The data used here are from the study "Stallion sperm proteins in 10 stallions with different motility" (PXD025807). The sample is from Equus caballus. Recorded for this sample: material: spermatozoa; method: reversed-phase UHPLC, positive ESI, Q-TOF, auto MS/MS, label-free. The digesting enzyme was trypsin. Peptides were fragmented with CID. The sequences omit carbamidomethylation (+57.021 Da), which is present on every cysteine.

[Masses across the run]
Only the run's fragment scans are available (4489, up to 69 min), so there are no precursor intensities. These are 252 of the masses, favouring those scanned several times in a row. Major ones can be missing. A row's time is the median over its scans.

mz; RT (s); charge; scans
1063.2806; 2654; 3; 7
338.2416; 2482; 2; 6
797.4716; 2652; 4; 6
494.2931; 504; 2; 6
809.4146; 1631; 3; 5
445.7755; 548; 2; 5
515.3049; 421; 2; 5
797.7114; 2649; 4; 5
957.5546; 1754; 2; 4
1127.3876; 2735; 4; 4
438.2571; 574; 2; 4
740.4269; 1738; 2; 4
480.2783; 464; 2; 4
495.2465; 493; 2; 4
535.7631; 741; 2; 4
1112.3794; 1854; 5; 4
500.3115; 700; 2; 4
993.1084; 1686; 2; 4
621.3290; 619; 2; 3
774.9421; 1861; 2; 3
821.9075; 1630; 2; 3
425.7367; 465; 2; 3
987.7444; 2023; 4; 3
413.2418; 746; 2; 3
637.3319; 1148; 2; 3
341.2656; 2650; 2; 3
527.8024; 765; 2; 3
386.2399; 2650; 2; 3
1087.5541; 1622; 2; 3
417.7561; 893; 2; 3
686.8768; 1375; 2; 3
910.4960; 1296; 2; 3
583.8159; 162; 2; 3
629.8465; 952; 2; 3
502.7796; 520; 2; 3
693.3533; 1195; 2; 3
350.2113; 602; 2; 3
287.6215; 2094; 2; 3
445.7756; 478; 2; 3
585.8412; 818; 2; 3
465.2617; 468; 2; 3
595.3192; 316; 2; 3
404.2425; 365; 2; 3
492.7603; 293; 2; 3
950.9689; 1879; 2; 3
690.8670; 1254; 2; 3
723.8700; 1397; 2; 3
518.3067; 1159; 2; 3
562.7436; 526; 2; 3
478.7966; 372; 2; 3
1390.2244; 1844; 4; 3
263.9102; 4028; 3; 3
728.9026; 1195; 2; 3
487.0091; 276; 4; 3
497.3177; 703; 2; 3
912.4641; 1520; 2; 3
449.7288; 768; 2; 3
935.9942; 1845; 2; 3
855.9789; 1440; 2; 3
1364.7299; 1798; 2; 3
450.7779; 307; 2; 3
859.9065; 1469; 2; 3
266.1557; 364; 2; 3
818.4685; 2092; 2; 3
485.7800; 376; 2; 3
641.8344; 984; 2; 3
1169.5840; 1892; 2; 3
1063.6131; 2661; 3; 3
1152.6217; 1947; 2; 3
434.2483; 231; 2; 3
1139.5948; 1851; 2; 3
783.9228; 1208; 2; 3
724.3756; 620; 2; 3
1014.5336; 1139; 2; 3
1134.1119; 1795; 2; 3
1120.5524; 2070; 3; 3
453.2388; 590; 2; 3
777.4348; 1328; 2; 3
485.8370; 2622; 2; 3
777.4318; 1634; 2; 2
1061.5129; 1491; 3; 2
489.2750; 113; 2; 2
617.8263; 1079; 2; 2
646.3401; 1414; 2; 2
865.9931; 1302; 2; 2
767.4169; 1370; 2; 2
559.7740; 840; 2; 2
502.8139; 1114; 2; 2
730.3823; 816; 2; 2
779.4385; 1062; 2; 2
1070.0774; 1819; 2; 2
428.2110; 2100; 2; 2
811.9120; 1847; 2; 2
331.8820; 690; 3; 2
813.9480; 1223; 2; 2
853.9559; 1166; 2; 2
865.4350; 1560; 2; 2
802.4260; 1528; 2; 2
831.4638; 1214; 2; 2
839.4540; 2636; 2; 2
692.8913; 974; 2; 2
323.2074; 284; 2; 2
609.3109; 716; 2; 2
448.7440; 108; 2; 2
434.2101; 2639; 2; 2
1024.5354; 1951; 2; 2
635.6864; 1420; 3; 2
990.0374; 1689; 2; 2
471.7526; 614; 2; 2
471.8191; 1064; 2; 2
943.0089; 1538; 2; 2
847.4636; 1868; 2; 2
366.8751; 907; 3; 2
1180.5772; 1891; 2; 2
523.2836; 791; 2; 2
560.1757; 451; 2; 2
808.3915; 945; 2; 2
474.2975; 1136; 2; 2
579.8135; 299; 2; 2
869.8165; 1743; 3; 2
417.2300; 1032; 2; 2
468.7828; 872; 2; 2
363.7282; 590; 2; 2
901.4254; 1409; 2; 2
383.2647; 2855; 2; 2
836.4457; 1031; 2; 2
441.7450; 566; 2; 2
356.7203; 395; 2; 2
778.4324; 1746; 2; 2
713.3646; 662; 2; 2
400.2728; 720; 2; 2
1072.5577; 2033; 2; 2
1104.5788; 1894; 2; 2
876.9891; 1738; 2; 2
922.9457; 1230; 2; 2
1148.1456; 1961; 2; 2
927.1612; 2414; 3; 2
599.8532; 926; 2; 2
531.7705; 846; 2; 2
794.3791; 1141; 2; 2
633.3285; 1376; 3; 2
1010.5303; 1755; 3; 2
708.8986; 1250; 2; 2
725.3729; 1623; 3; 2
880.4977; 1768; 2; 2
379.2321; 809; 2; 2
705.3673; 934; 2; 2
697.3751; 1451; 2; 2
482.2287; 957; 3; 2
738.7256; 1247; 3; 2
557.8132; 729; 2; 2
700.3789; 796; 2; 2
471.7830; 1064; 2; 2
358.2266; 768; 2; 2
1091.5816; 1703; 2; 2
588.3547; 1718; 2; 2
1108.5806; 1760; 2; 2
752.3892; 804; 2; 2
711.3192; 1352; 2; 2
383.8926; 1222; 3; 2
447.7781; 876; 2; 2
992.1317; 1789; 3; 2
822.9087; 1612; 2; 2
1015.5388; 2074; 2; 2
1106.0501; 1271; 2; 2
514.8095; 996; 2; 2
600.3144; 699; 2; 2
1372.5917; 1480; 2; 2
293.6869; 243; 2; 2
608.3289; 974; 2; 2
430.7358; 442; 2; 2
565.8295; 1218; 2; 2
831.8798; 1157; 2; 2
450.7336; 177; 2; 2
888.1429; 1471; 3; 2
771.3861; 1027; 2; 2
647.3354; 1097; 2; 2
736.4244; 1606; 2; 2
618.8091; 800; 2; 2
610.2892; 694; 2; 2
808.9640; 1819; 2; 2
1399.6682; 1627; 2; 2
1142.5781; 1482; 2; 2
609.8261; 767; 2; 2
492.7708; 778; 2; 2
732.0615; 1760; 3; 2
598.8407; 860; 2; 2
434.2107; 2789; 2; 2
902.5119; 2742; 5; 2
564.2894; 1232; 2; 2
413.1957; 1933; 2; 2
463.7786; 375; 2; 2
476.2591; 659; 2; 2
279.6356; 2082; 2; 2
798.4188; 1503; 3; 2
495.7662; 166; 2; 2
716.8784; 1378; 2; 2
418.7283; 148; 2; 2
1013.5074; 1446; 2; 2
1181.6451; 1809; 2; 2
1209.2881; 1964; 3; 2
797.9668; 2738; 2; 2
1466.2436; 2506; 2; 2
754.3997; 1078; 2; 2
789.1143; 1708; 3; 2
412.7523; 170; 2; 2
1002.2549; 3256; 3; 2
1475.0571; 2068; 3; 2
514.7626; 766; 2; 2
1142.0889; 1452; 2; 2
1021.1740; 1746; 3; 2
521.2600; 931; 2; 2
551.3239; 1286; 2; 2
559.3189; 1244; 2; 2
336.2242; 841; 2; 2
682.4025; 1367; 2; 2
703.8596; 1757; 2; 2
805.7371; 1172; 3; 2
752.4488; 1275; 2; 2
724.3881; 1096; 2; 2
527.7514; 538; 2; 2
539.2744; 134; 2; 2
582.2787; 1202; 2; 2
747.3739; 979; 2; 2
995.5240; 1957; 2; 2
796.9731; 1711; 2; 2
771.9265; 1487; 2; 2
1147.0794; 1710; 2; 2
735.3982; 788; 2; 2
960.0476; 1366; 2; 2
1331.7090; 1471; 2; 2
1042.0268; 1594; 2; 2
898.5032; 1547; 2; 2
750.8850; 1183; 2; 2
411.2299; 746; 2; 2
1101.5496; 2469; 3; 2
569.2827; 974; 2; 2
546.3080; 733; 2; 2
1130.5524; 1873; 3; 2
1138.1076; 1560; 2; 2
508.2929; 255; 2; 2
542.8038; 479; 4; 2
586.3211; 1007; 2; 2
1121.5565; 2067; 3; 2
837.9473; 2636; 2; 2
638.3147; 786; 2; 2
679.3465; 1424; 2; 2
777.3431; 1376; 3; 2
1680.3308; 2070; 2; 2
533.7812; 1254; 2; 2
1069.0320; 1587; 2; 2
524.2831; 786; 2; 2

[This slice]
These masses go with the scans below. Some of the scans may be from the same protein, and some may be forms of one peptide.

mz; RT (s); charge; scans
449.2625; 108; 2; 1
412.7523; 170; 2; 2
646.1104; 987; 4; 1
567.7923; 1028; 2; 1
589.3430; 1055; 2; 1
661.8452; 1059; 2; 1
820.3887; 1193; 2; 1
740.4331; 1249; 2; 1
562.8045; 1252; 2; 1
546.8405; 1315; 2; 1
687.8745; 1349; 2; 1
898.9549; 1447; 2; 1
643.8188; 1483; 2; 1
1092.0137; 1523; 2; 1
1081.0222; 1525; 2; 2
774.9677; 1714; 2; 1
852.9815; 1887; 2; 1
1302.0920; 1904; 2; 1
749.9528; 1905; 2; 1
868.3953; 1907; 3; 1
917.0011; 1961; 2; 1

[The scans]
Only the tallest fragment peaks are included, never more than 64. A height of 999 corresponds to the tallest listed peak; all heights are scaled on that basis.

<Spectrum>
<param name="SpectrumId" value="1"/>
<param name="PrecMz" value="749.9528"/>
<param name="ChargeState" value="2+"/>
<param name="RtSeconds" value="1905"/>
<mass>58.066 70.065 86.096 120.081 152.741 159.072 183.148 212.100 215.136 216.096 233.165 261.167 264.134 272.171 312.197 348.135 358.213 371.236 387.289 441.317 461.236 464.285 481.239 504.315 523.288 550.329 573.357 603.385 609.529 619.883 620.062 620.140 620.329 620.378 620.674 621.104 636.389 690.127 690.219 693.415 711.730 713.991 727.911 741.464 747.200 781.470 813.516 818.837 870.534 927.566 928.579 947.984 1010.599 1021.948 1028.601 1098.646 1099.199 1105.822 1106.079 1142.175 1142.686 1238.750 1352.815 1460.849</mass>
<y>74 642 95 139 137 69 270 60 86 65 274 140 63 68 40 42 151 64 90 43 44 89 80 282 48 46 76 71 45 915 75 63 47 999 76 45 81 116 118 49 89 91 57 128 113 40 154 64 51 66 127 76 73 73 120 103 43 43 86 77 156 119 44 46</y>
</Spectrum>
Assignments:
ion	m/z
Imm-P	70.07
Imm-L/I	86.10
Imm-F	120.08
int(LT)	215.14
int(TGG)	216.10
a2	233.17
b3	358.21
y9^2	464.29
y4	504.32
int(PLTGGP)	523.29
y5	603.39
y12^2	619.88
y13^2	693.42
y7	813.52
y8	870.53
y9	927.57
y10-H2O	1010.60
y10	1028.60
y12	1238.75
b13	1352.82
Best candidate: LFPLTGGPIVPFLK
Chance of being right: 99%

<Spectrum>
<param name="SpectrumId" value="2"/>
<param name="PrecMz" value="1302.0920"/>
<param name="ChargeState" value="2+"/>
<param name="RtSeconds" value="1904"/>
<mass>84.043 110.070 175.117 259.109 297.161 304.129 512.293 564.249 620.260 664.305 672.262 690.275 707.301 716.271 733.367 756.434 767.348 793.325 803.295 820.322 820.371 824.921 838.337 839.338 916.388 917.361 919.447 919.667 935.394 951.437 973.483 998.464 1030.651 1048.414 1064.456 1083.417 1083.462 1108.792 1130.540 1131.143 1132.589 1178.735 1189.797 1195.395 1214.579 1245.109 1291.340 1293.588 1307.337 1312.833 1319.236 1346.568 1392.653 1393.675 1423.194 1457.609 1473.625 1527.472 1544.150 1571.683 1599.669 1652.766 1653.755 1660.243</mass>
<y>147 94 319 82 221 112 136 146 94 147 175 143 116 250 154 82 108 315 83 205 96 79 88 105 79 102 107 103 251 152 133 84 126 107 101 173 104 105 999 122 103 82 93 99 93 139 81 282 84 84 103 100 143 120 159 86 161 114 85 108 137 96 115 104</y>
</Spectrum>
Assignments:
ion	m/z
Imm-E-H2O	84.04
Imm-H	110.07
y1	175.12
y4	512.29
b6-NH3	690.28
b6	707.30
b7-H2O	820.32
b7	838.34
y7	919.45
b8	951.44
b9-H2O	1064.46
y10	1130.54
p-NH3^2	1293.59
y12	1392.65
b12	1473.63
y14	1652.77
Best candidate: DNSNLYMIMEYVPGGEMFSHLR
Chance of being right: 90%

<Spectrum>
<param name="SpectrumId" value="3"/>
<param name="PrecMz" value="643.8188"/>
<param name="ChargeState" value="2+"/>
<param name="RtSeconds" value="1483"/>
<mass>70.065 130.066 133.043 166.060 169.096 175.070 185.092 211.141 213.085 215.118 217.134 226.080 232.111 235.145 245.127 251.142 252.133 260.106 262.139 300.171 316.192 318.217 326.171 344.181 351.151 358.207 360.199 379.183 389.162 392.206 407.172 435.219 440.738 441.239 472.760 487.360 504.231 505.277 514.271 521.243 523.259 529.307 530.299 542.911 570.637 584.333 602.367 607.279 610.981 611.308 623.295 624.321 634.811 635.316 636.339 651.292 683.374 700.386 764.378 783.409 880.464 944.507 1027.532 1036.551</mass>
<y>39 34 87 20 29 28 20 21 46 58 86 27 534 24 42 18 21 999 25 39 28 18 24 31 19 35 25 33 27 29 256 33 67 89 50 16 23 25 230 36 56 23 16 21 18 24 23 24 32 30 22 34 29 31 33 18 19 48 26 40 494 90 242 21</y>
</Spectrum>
Assignments:
ion	m/z
Imm-P	70.07
a1	133.04
y2-NH3	215.12
int(FP-CO)	217.13
a2	232.11
int(FP)	245.13
b2	260.11
y3	360.20
a3	379.18
b3-H2O	389.16
y6^2	392.21
b3	407.17
y7^2	440.74
b4	504.23
int(FPFI)	505.28
y8^2	514.27
y4	523.26
a5	623.30
p-H2O^2	634.81
p-NH3^2	635.32
y5	636.34
b5	651.29
b6	764.38
y6	783.41
y7	880.46
y8	1027.53
Best candidate: CVFPFIYQGR
Chance of being right: 99%

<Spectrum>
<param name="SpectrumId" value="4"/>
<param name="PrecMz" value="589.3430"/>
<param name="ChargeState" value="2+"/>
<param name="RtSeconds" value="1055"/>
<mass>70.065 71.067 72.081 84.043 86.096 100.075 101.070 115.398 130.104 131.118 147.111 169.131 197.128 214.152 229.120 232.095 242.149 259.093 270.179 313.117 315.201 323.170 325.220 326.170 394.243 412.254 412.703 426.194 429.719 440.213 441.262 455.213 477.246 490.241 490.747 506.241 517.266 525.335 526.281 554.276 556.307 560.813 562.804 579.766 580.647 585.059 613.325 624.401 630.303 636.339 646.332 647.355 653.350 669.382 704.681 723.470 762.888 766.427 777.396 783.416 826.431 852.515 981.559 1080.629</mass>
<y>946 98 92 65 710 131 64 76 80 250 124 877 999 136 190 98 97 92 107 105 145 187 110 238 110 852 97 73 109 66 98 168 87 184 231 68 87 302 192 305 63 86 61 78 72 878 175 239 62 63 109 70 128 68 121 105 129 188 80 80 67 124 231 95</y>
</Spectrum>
Assignments:
ion	m/z
Imm-P	70.07
Imm-V	72.08
Imm-E-H2O	84.04
Imm-L/I	86.10
y1	147.11
a2	169.13
b2	197.13
int(EE)	259.09
y3	315.20
b3	326.17
y4-H2O	394.24
y4	412.25
b4	455.21
y5	525.34
a5	526.28
b5	554.28
y6	624.40
b6	653.35
y7	723.47
b7	766.43
y8	852.52
y9	981.56
y10	1080.63
Best candidate: PVEEVVLPPAK
Chance of being right: 99%

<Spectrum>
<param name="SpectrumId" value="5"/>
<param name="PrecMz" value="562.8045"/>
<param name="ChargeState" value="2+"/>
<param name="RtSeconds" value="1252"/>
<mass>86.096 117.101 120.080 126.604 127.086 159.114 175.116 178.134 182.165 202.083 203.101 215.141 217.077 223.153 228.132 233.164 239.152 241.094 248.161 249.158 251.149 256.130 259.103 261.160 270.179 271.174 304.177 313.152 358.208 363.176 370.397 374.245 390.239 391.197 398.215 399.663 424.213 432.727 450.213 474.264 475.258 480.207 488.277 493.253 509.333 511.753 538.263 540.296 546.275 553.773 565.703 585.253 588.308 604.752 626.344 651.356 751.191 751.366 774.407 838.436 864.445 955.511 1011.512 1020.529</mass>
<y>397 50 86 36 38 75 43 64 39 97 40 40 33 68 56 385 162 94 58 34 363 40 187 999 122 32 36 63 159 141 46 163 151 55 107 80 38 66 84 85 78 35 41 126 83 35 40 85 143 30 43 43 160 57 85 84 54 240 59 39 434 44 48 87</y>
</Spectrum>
Assignments:
ion	m/z
Imm-L/I	86.10
Imm-F	120.08
y1	175.12
int(TT)	203.10
a2	233.16
b2	261.16
b3	374.25
int(LYN)	391.20
y7-NH3^2	424.21
y7^2	432.73
y4	474.26
int(FLYN)	538.26
y5	588.31
b5	651.36
y6	751.37
y7	864.45
y8	1011.51
Best candidate: LFLYNPTTR
Chance of being right: 99%

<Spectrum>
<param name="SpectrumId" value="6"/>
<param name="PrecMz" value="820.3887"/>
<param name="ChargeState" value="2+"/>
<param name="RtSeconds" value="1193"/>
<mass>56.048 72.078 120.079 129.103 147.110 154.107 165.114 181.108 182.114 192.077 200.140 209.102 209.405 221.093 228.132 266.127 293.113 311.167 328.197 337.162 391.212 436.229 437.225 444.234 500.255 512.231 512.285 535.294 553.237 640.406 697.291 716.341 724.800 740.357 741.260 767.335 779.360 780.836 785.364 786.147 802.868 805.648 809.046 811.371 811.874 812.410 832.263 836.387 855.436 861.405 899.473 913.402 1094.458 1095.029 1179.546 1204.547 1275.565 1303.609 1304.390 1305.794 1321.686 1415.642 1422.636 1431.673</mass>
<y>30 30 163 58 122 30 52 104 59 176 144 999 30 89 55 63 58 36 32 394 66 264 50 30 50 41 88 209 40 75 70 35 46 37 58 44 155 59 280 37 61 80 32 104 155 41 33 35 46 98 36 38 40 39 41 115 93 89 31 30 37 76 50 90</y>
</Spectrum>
Assignments:
ion	m/z
Imm-V	72.08
Imm-F	120.08
y1-H2O	129.10
y1	147.11
a2	181.11
y2-H2O	200.14
b2	209.10
int(GY)	221.09
int(QV)	228.13
int(YE)	293.11
b3	337.16
b4	436.23
y4	512.29
b5	535.29
y9^2	553.24
y12^2	716.34
b7	779.36
p-H2O^2	811.37
p-NH3^2	811.87
b8	836.39
y7	861.41
y10	1204.55
b11	1275.57
y11	1303.61
b12	1422.64
y12	1431.67
Best candidate: AHQVVEDGYEFFAK
Chance of being right: 99%

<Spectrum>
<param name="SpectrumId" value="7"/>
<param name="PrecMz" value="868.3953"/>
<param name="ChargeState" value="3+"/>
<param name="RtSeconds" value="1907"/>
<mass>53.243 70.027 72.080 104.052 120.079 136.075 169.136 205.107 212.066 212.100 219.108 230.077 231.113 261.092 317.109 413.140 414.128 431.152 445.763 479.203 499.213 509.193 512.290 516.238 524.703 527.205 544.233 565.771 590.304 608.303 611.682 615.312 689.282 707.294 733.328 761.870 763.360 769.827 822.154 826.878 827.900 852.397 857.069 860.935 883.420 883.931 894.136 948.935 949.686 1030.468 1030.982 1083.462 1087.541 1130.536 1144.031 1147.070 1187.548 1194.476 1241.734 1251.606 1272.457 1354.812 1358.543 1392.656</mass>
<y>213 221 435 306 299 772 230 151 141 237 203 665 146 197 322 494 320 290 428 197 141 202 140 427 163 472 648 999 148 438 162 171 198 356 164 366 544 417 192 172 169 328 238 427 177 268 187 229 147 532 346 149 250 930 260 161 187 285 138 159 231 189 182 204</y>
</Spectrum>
Same neutral mass as scan 2, at another charge and at about the same time. Shared peaks include that scan's b6, y4, y10 and y12.
Assignments:
ion	m/z
Imm-V	72.08
Imm-M	104.05
Imm-F	120.08
Imm-Y	136.08
b2-H2O	212.07
int(PGG)	212.10
b2	230.08
b3	317.11
b4-H2O	413.14
b4-NH3	414.13
b4	431.15
y4	512.29
a5	516.24
b5-NH3	527.21
b5	544.23
y10^2	565.77
y11^2	615.31
b6-H2O	689.28
b6	707.29
y14^2	826.88
y15^2	883.42
y16^2	948.94
y17^2	1030.47
y10	1130.54
y19^2	1144.03
y20^2	1187.55
b10-NH3	1194.48
y12	1392.66
Best candidate: DNSNLYMIMEYVPGGEMFSHLR
Chance of being right: 99%

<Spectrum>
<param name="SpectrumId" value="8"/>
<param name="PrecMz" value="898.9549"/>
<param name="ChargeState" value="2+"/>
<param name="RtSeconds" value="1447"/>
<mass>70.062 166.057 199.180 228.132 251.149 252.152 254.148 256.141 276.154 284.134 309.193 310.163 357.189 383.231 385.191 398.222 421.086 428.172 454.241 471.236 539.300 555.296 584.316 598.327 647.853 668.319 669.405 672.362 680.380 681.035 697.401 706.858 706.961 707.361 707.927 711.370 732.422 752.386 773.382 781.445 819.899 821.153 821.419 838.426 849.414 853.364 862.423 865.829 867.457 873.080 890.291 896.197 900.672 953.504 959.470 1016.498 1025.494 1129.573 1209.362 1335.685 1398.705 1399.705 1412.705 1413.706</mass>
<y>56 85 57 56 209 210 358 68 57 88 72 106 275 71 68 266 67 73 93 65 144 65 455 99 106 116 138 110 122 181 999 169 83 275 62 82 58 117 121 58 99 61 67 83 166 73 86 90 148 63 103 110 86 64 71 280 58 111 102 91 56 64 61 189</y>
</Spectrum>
Assignments:
ion	m/z
b3	254.15
b4	385.19
y8-H2O^2	471.24
b6	668.32
y12^2	706.86
y12^2 M+1	707.36
b8	838.43
y15^2	849.41
y7	862.42
y8	959.47
y9	1016.50
y10	1129.57
y12	1412.71
Best candidate: VGPMPWLGPQTDETIR
Chance of being right: 90%

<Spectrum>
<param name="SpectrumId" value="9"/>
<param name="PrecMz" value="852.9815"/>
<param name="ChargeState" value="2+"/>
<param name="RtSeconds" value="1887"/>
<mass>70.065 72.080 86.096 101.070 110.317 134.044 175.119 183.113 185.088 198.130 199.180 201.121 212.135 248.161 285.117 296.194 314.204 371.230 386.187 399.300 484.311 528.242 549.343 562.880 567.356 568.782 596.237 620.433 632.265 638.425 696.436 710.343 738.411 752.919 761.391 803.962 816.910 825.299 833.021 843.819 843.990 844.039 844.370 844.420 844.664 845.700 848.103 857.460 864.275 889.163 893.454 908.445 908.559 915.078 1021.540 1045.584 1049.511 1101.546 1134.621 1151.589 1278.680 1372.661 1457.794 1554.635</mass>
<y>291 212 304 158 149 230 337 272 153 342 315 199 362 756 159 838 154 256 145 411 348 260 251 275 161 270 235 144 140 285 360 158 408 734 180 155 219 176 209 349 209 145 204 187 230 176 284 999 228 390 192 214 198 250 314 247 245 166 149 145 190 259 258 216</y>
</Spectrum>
Assignments:
ion	m/z
Imm-V	72.08
Imm-L/I	86.10
Imm-Q	101.07
b2-H2O	183.11
b2	201.12
y2	248.16
b3-H2O	296.19
b3	314.20
b5	484.31
y13^2	752.92
y6	761.39
p-H2O^2	843.99
y7	908.45
y8	1021.54
y9	1134.62
y11	1278.68
b13	1457.79
Best candidate: VTLLGSIIFTFQHTK
Chance of being right: 99%

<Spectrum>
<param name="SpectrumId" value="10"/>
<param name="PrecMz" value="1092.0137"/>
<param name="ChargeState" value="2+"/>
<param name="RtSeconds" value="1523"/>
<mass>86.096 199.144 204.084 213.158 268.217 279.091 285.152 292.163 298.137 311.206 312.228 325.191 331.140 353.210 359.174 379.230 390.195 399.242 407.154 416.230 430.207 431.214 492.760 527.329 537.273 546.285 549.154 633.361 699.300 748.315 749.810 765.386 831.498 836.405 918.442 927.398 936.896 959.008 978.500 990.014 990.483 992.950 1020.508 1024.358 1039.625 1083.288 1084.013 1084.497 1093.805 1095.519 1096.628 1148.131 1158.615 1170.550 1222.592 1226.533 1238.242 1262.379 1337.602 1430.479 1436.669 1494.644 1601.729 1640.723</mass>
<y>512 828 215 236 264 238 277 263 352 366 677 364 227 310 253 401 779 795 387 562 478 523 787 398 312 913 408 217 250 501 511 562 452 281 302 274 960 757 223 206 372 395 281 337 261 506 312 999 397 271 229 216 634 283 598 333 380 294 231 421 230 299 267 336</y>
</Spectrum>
Assignments:
ion	m/z
Imm-L/I	86.10
b2	199.14
b3	312.23
y3	390.20
y5	546.29
y17-H2O^2	927.40
y18^2	992.95
y11	1222.59
y15	1640.72
Best candidate: VVICAPSPDAPMFVMGVNEK + a sodium ion in place of a proton (+21.982 Da) (site open)
Chance of being right: 40%
Runners-up: anything else (60%)

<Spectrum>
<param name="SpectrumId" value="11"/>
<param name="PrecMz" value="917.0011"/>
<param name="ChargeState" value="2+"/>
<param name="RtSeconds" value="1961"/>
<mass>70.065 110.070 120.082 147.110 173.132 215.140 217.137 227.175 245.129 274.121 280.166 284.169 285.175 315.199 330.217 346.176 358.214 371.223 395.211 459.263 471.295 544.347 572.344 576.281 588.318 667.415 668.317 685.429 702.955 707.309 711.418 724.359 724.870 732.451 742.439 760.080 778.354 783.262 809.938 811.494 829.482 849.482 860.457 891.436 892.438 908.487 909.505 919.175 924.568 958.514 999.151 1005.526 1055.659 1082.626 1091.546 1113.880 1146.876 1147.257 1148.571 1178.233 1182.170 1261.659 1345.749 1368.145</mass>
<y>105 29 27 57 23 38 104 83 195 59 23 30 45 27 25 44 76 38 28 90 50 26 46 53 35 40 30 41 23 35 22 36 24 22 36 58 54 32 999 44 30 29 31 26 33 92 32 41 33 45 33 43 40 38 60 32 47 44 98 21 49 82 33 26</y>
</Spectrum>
Assignments:
ion	m/z
Imm-P	70.07
Imm-H	110.07
Imm-F	120.08
y1	147.11
b2	215.14
int(IL)	227.18
int(PF)	245.13
y2	284.17
int(TPF)	346.18
int(PFI)	358.21
y3-H2O	395.21
b4	459.26
int(PFIL)	471.30
a5	544.35
b5	572.34
y4	576.28
b6-H2O	667.42
b6	685.43
y5	707.31
b7	742.44
y6	778.35
y14^2	809.94
b8	829.48
y15^2	860.46
y7	891.44
p-NH3^2	908.49
b9-H2O	924.57
b10	1055.66
y9	1091.55
y10	1148.57
y11	1261.66
Best candidate: LTPFILGSLIAMYEHK
Chance of being right: 99%

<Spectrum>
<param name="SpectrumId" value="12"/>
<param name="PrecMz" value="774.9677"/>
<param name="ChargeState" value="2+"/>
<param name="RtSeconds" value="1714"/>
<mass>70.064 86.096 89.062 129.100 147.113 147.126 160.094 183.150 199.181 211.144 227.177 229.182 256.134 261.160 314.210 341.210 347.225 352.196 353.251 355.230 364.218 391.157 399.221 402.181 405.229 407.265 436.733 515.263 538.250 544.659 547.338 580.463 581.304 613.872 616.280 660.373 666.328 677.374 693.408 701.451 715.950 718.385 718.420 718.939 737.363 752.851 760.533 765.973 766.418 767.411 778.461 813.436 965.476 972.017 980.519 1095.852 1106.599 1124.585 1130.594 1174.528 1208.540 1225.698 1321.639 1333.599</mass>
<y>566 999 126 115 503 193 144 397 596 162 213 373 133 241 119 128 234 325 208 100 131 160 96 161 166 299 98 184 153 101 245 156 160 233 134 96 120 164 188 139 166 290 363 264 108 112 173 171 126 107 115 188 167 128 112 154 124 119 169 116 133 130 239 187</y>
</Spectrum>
Assignments:
ion	m/z
Imm-P	70.06
Imm-L/I	86.10
y1-H2O	129.10
y1	147.11
a2	183.15
b2	211.14
y3	347.23
int(LTH)	352.20
b4-H2O	407.27
y5	547.34
y13^2	718.42
y11	1225.70
Best candidate: LPLTHDLLVSLLSK
Chance of being right: 99%

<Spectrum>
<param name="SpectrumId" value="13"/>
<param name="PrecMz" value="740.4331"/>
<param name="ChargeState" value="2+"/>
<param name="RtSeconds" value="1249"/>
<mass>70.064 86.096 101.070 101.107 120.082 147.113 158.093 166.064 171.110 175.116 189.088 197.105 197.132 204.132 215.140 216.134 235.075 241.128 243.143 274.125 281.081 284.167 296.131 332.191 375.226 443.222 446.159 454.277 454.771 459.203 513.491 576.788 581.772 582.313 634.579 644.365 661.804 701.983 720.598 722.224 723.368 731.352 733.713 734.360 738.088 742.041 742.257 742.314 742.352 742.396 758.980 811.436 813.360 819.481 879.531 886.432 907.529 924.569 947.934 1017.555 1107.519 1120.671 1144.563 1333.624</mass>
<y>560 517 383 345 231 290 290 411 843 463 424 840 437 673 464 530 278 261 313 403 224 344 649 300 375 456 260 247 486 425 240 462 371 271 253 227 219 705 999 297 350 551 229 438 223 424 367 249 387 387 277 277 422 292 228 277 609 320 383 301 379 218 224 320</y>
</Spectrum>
Assignments:
ion	m/z
Imm-P	70.06
Imm-L/I	86.10
Imm-Q	101.07
Imm-K	101.11
y1	147.11
b2-NH3	197.11
y2	204.13
y3-H2O	243.14
y4	332.19
y5-NH3	443.22
b9^2	454.28
y7	644.37
b8-NH3	819.48
a9	879.53
b9	907.53
Best candidate: GRPVLELAALQAGGK
Chance of being right: 90%

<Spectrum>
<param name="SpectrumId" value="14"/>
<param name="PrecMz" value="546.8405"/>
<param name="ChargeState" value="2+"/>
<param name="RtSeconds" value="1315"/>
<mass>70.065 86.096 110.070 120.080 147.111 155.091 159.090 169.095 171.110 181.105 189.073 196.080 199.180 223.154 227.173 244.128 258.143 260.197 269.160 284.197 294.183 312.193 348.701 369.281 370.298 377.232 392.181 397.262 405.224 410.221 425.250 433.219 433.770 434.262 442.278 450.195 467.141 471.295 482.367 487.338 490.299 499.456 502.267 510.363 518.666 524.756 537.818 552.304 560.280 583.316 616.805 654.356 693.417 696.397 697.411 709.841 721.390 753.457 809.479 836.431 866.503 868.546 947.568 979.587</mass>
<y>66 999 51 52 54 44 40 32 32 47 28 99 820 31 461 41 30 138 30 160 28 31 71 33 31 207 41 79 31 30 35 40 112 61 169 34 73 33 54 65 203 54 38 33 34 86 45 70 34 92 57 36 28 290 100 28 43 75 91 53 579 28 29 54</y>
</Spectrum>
Assignments:
ion	m/z
Imm-L/I	86.10
Imm-H	110.07
y1	147.11
int(LG)	171.11
a2	199.18
b2	227.17
y2	260.20
b3	284.20
y6^2	348.70
y3	397.26
y8-NH3^2	425.25
a5	482.37
y9^2	490.30
b5	510.36
y5	583.32
y6	696.40
y7	809.48
y8	866.50
y9	979.59
Best candidate: ILGLLDAHLK
Chance of being right: 99%

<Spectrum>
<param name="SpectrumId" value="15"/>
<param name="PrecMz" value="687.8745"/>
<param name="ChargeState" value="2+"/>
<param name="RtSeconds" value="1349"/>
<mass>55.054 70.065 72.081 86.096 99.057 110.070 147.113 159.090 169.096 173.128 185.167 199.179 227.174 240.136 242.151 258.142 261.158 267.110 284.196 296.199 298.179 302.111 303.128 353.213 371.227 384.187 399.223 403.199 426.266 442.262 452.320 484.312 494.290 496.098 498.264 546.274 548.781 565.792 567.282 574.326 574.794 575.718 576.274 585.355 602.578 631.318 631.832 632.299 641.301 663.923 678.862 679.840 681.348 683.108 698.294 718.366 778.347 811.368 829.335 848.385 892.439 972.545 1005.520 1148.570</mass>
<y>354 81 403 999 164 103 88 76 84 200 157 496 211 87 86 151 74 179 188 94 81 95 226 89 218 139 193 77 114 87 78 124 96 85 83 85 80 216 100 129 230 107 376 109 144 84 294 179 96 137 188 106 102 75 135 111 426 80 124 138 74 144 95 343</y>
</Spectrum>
Compared with scan 11, this peptide measures about 458.25 Da lighter. Recurring here: that scan's y1, y4, y6 and y10. Moved by the same mass: that scan's b6 to 227.17 (b2 here), b8 to 371.23 (b4 here).
Assignments:
ion	m/z
Imm-L/I	86.10
Imm-H	110.07
y1	147.11
a2	199.18
b2	227.17
int(LGS)	258.14
int(EH)	267.11
b3	284.20
b4-H2O	353.21
b4	371.23
b5	484.31
y9^2	546.27
y10-H2O^2	565.79
y10^2	574.79
y4	576.27
p-H2O^2	678.86
y6	778.35
y10	1148.57
Best candidate: ILGSLIAMYEHK
Chance of being right: 99%

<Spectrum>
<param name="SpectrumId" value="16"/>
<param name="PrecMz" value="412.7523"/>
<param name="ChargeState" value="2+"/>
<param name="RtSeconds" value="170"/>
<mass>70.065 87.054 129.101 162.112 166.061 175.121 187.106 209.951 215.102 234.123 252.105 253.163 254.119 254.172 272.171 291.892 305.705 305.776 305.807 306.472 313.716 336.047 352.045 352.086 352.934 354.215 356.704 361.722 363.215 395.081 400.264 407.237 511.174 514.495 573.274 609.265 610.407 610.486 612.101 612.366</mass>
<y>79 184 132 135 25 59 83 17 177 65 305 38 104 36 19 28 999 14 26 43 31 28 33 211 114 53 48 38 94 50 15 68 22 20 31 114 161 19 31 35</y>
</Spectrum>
Assignments:
ion	m/z
Imm-P	70.07
y1	175.12
a2	187.11
b2	215.10
y2	272.17
y5^2	305.71
y6-H2O^2	354.22
y6^2	363.22
y3	400.26
y5	610.41
Best candidate: VDPIKPR
Chance of being right: 95%

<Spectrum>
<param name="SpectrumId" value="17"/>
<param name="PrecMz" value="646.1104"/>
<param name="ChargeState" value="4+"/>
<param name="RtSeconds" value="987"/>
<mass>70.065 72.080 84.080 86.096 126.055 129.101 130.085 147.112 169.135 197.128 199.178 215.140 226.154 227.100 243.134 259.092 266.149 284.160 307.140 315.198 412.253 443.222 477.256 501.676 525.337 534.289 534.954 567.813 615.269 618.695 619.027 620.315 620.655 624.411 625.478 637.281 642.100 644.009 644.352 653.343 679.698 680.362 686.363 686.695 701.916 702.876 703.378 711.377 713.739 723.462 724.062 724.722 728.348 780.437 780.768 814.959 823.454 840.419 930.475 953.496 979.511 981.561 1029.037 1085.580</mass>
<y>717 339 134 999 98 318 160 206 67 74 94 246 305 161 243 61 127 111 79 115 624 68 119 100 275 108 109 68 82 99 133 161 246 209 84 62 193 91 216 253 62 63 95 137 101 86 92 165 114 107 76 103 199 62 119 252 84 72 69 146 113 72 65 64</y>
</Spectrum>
Relative to scan 4, the neutral mass is about 1403.74 Da heavier. The peaks in common include that scan's y1, y3, y4, y5, y6, y7 and y9.
Assignments:
ion	m/z
Imm-P	70.07
Imm-V	72.08
Imm-K-NH3	84.08
Imm-L/I	86.10
y1-H2O	129.10
y1-NH3	130.09
y1	147.11
int(PV-CO)	169.14
int(PV)	197.13
a2	215.14
int(PK)	226.15
int(EP)	227.10
b2	243.13
int(EE)	259.09
int(PPA)	266.15
y3	315.20
y4	412.25
b4	443.22
b8^2	477.26
y5	525.34
b14^3	534.29
y17^3	618.70
y17^3 M+1	619.03
b16^3	620.32
b16^3 M+1	620.66
y6	624.41
b17^3	653.34
int(PKPVEE)	680.36
b18^3	686.36
b18^3 M+1	686.70
y13^2	701.92
b12^2	702.88
b12^2 M+1	703.38
y19^3	713.74
y7	723.46
b19^3	724.06
b6	728.35
y21^3	780.44
y21^3 M+1	780.77
y15^2	814.96
y22^3	823.45
b8	953.50
b17^2	979.51
y9	981.56
b18^2	1029.04
b19^2	1085.58
Best candidate: IEAEREPKPEPKPVEEVVLPPAK
Chance of being right: 99%

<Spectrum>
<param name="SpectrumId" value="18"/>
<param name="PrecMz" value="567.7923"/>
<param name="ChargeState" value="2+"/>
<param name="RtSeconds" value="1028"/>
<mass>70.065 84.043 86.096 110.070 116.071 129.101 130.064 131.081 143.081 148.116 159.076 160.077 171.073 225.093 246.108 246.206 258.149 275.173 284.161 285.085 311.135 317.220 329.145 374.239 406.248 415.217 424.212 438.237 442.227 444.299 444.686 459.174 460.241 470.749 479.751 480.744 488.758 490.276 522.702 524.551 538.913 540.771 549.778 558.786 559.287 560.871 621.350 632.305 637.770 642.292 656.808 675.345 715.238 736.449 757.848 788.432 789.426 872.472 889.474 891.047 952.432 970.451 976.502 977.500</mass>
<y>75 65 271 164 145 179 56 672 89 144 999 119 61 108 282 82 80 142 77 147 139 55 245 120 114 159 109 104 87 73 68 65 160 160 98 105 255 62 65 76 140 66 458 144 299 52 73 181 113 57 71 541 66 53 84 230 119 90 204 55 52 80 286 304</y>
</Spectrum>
Assignments:
ion	m/z
Imm-L/I	86.10
y1-H2O	129.10
a2	131.08
b2	159.08
b3	246.11
y2-NH3	258.15
y2	275.17
b4-H2O	329.15
y3	374.24
b5-H2O	442.23
b5	460.24
y8-H2O^2	479.75
y8^2	488.76
p-H2O^2	558.79
p-NH3^2	559.29
y5	675.35
y6	788.43
y7	889.47
b9-H2O	970.45
y8	976.50
y8 M+1	977.50
Best candidate: SASTLWDVQK
Chance of being right: 99%

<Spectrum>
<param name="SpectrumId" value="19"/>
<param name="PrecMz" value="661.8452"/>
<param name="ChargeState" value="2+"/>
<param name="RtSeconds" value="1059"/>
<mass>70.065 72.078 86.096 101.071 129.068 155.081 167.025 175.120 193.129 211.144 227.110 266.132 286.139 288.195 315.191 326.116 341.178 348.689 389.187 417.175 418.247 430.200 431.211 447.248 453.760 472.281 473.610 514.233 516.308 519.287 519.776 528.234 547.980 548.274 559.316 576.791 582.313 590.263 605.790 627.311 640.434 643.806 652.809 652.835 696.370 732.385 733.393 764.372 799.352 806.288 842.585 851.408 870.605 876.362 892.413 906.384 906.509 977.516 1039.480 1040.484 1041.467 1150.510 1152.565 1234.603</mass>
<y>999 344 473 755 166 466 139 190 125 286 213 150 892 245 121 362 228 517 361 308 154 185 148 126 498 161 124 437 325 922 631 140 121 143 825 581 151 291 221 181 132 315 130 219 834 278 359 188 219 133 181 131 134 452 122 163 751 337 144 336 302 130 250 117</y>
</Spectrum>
Assignments:
ion	m/z
Imm-P	70.07
Imm-V	72.08
Imm-L/I	86.10
y1	175.12
int(PL)	211.14
b3	286.14
y6^2	348.69
b4	417.18
y8^2	453.76
y4	472.28
b5	514.23
y9^2	519.29
y5	559.32
y10^2	576.79
b6	627.31
p-H2O^2	652.84
y6	696.37
b7	764.37
b8	851.41
y8	906.51
y10	1152.57
Best candidate: VADMPLHSPLSR
Chance of being right: 99%

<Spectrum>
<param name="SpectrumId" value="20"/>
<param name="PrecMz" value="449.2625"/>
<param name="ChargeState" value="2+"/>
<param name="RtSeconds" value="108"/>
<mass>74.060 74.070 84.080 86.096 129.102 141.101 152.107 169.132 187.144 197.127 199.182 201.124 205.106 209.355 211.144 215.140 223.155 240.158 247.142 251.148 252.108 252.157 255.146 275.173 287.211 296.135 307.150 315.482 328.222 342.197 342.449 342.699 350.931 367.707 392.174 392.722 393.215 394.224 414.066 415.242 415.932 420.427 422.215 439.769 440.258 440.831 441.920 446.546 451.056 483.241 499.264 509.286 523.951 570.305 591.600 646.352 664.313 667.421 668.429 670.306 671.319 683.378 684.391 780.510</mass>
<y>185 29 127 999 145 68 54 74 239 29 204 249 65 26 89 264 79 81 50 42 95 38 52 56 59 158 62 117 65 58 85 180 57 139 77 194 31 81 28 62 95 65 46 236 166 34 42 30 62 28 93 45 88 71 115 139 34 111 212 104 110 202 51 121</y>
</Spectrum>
Assignments:
ion	m/z
Imm-T	74.06
Imm-K-NH3	84.08
Imm-L/I	86.10
y1-H2O	129.10
a2	187.14
b2-H2O	197.13
b2	215.14
y2	275.17
int(ASH)	296.14
b3	328.22
y6^2	342.20
y7^2	392.72
y3-H2O	394.22
p-H2O^2	440.26
y4	499.26
y5	570.31
Best candidate: LTLASHQK
Chance of being right: 99%

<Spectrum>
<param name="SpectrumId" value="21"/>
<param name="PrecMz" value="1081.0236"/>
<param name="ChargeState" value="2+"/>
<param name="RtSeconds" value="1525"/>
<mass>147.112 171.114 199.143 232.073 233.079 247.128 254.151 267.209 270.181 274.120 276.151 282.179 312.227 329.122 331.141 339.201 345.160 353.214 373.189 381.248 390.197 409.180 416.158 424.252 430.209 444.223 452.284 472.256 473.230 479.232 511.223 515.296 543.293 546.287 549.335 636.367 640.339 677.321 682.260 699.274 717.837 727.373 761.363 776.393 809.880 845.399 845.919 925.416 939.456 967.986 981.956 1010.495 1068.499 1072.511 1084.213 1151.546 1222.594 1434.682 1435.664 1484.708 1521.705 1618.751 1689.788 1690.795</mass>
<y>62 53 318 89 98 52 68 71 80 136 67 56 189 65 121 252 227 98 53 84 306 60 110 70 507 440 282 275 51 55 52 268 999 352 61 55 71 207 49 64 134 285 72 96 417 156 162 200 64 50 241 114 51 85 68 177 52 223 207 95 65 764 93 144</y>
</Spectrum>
Assignments:
ion	m/z
y1	147.11
b2	199.14
int(CA)	232.07
int(IC)	274.12
y2	276.15
b3	312.23
int(ICA)	345.16
int(VIC)	373.19
y3	390.20
int(CAPS)	416.16
int(VICA)	444.22
b4	472.26
a5	515.30
b5	543.29
y5	546.29
b6	640.34
y6	677.32
y13^2	717.84
b7	727.37
y14^2	761.36
y7	776.39
y15^2	809.88
y16^2	845.40
y17^2	925.42
b9	939.46
y18^2	981.96
b10	1010.50
p-NH3^2	1072.51
y10	1151.55
y11	1222.59
y13	1434.68
b14	1484.71
y14	1521.71
y15	1618.75
y16	1689.79
y16 M+1	1690.80
Best candidate: VVICAPSPDAPMFVMGVNEK
Chance of being right: 99%

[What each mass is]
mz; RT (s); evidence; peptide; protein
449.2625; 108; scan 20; LTLASHQK; Protein S100-A9 (A0A9L0SI33)
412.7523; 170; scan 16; VDPIKPR; SAXO1
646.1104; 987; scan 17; IEAEREPKPEPKPVEEVVLPPAK; GAPDHS
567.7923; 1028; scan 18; SASTLWDVQK; LDHC
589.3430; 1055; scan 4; PVEEVVLPPAK; GAPDHS
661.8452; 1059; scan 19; VADMPLHSPLSR; SPMIP10
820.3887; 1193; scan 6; AHQVVEDGYEFFAK; PPP1CC
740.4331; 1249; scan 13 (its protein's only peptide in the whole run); GRPVLELAALQAGGK; DCDC2C (rests on one peptide)
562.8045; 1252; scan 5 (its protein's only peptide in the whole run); LFLYNPTTR; Sodium/potassium-transporting ATPase subunit beta (A0A9R1SC67) (rests on one peptide)
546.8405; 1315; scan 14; ILGLLDAHLK; EEF1G
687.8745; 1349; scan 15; ILGSLIAMYEHK; GPI
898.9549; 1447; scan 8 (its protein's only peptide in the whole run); VGPMPWLGPQTDETIR; FECH (rests on one peptide)
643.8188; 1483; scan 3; CVFPFIYQGR; Fibronectin type-II domain-containing protein (A0A3Q2HNU3)
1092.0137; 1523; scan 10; VVICAPSPDAPMFVMGVNEK and a sodium ion in place of a proton (+21.982 Da), position not fixed by the fragments (only a guess); GAPDHS, if the peptide is right
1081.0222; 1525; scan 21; VVICAPSPDAPMFVMGVNEK; GAPDHS
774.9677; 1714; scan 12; LPLTHDLLVSLLSK; EFHC2
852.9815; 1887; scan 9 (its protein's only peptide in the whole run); VTLLGSIIFTFQHTK; TMEM38B (rests on one peptide)
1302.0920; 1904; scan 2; DNSNLYMIMEYVPGGEMFSHLR; PRKACA
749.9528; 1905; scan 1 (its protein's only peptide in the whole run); LFPLTGGPIVPFLK; CFAP95 (rests on one peptide)
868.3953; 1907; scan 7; DNSNLYMIMEYVPGGEMFSHLR; PRKACA
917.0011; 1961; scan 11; LTPFILGSLIAMYEHK; GPI

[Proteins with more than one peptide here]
- Scans 4, 17 and 21: 3 peptides of Glyceraldehyde-3-phosphate dehydrogenase (GAPDHS, A0A3Q2LU41). These scans cover residues 34-56 and 178-197 of its 396 residues. Scan 10 may belong here too.
- Scans 11 and 15: 2 peptides of Glucose-6-phosphate isomerase (GPI, A0A9L0SXU9). These scans cover residues 570-585 of its 646 residues.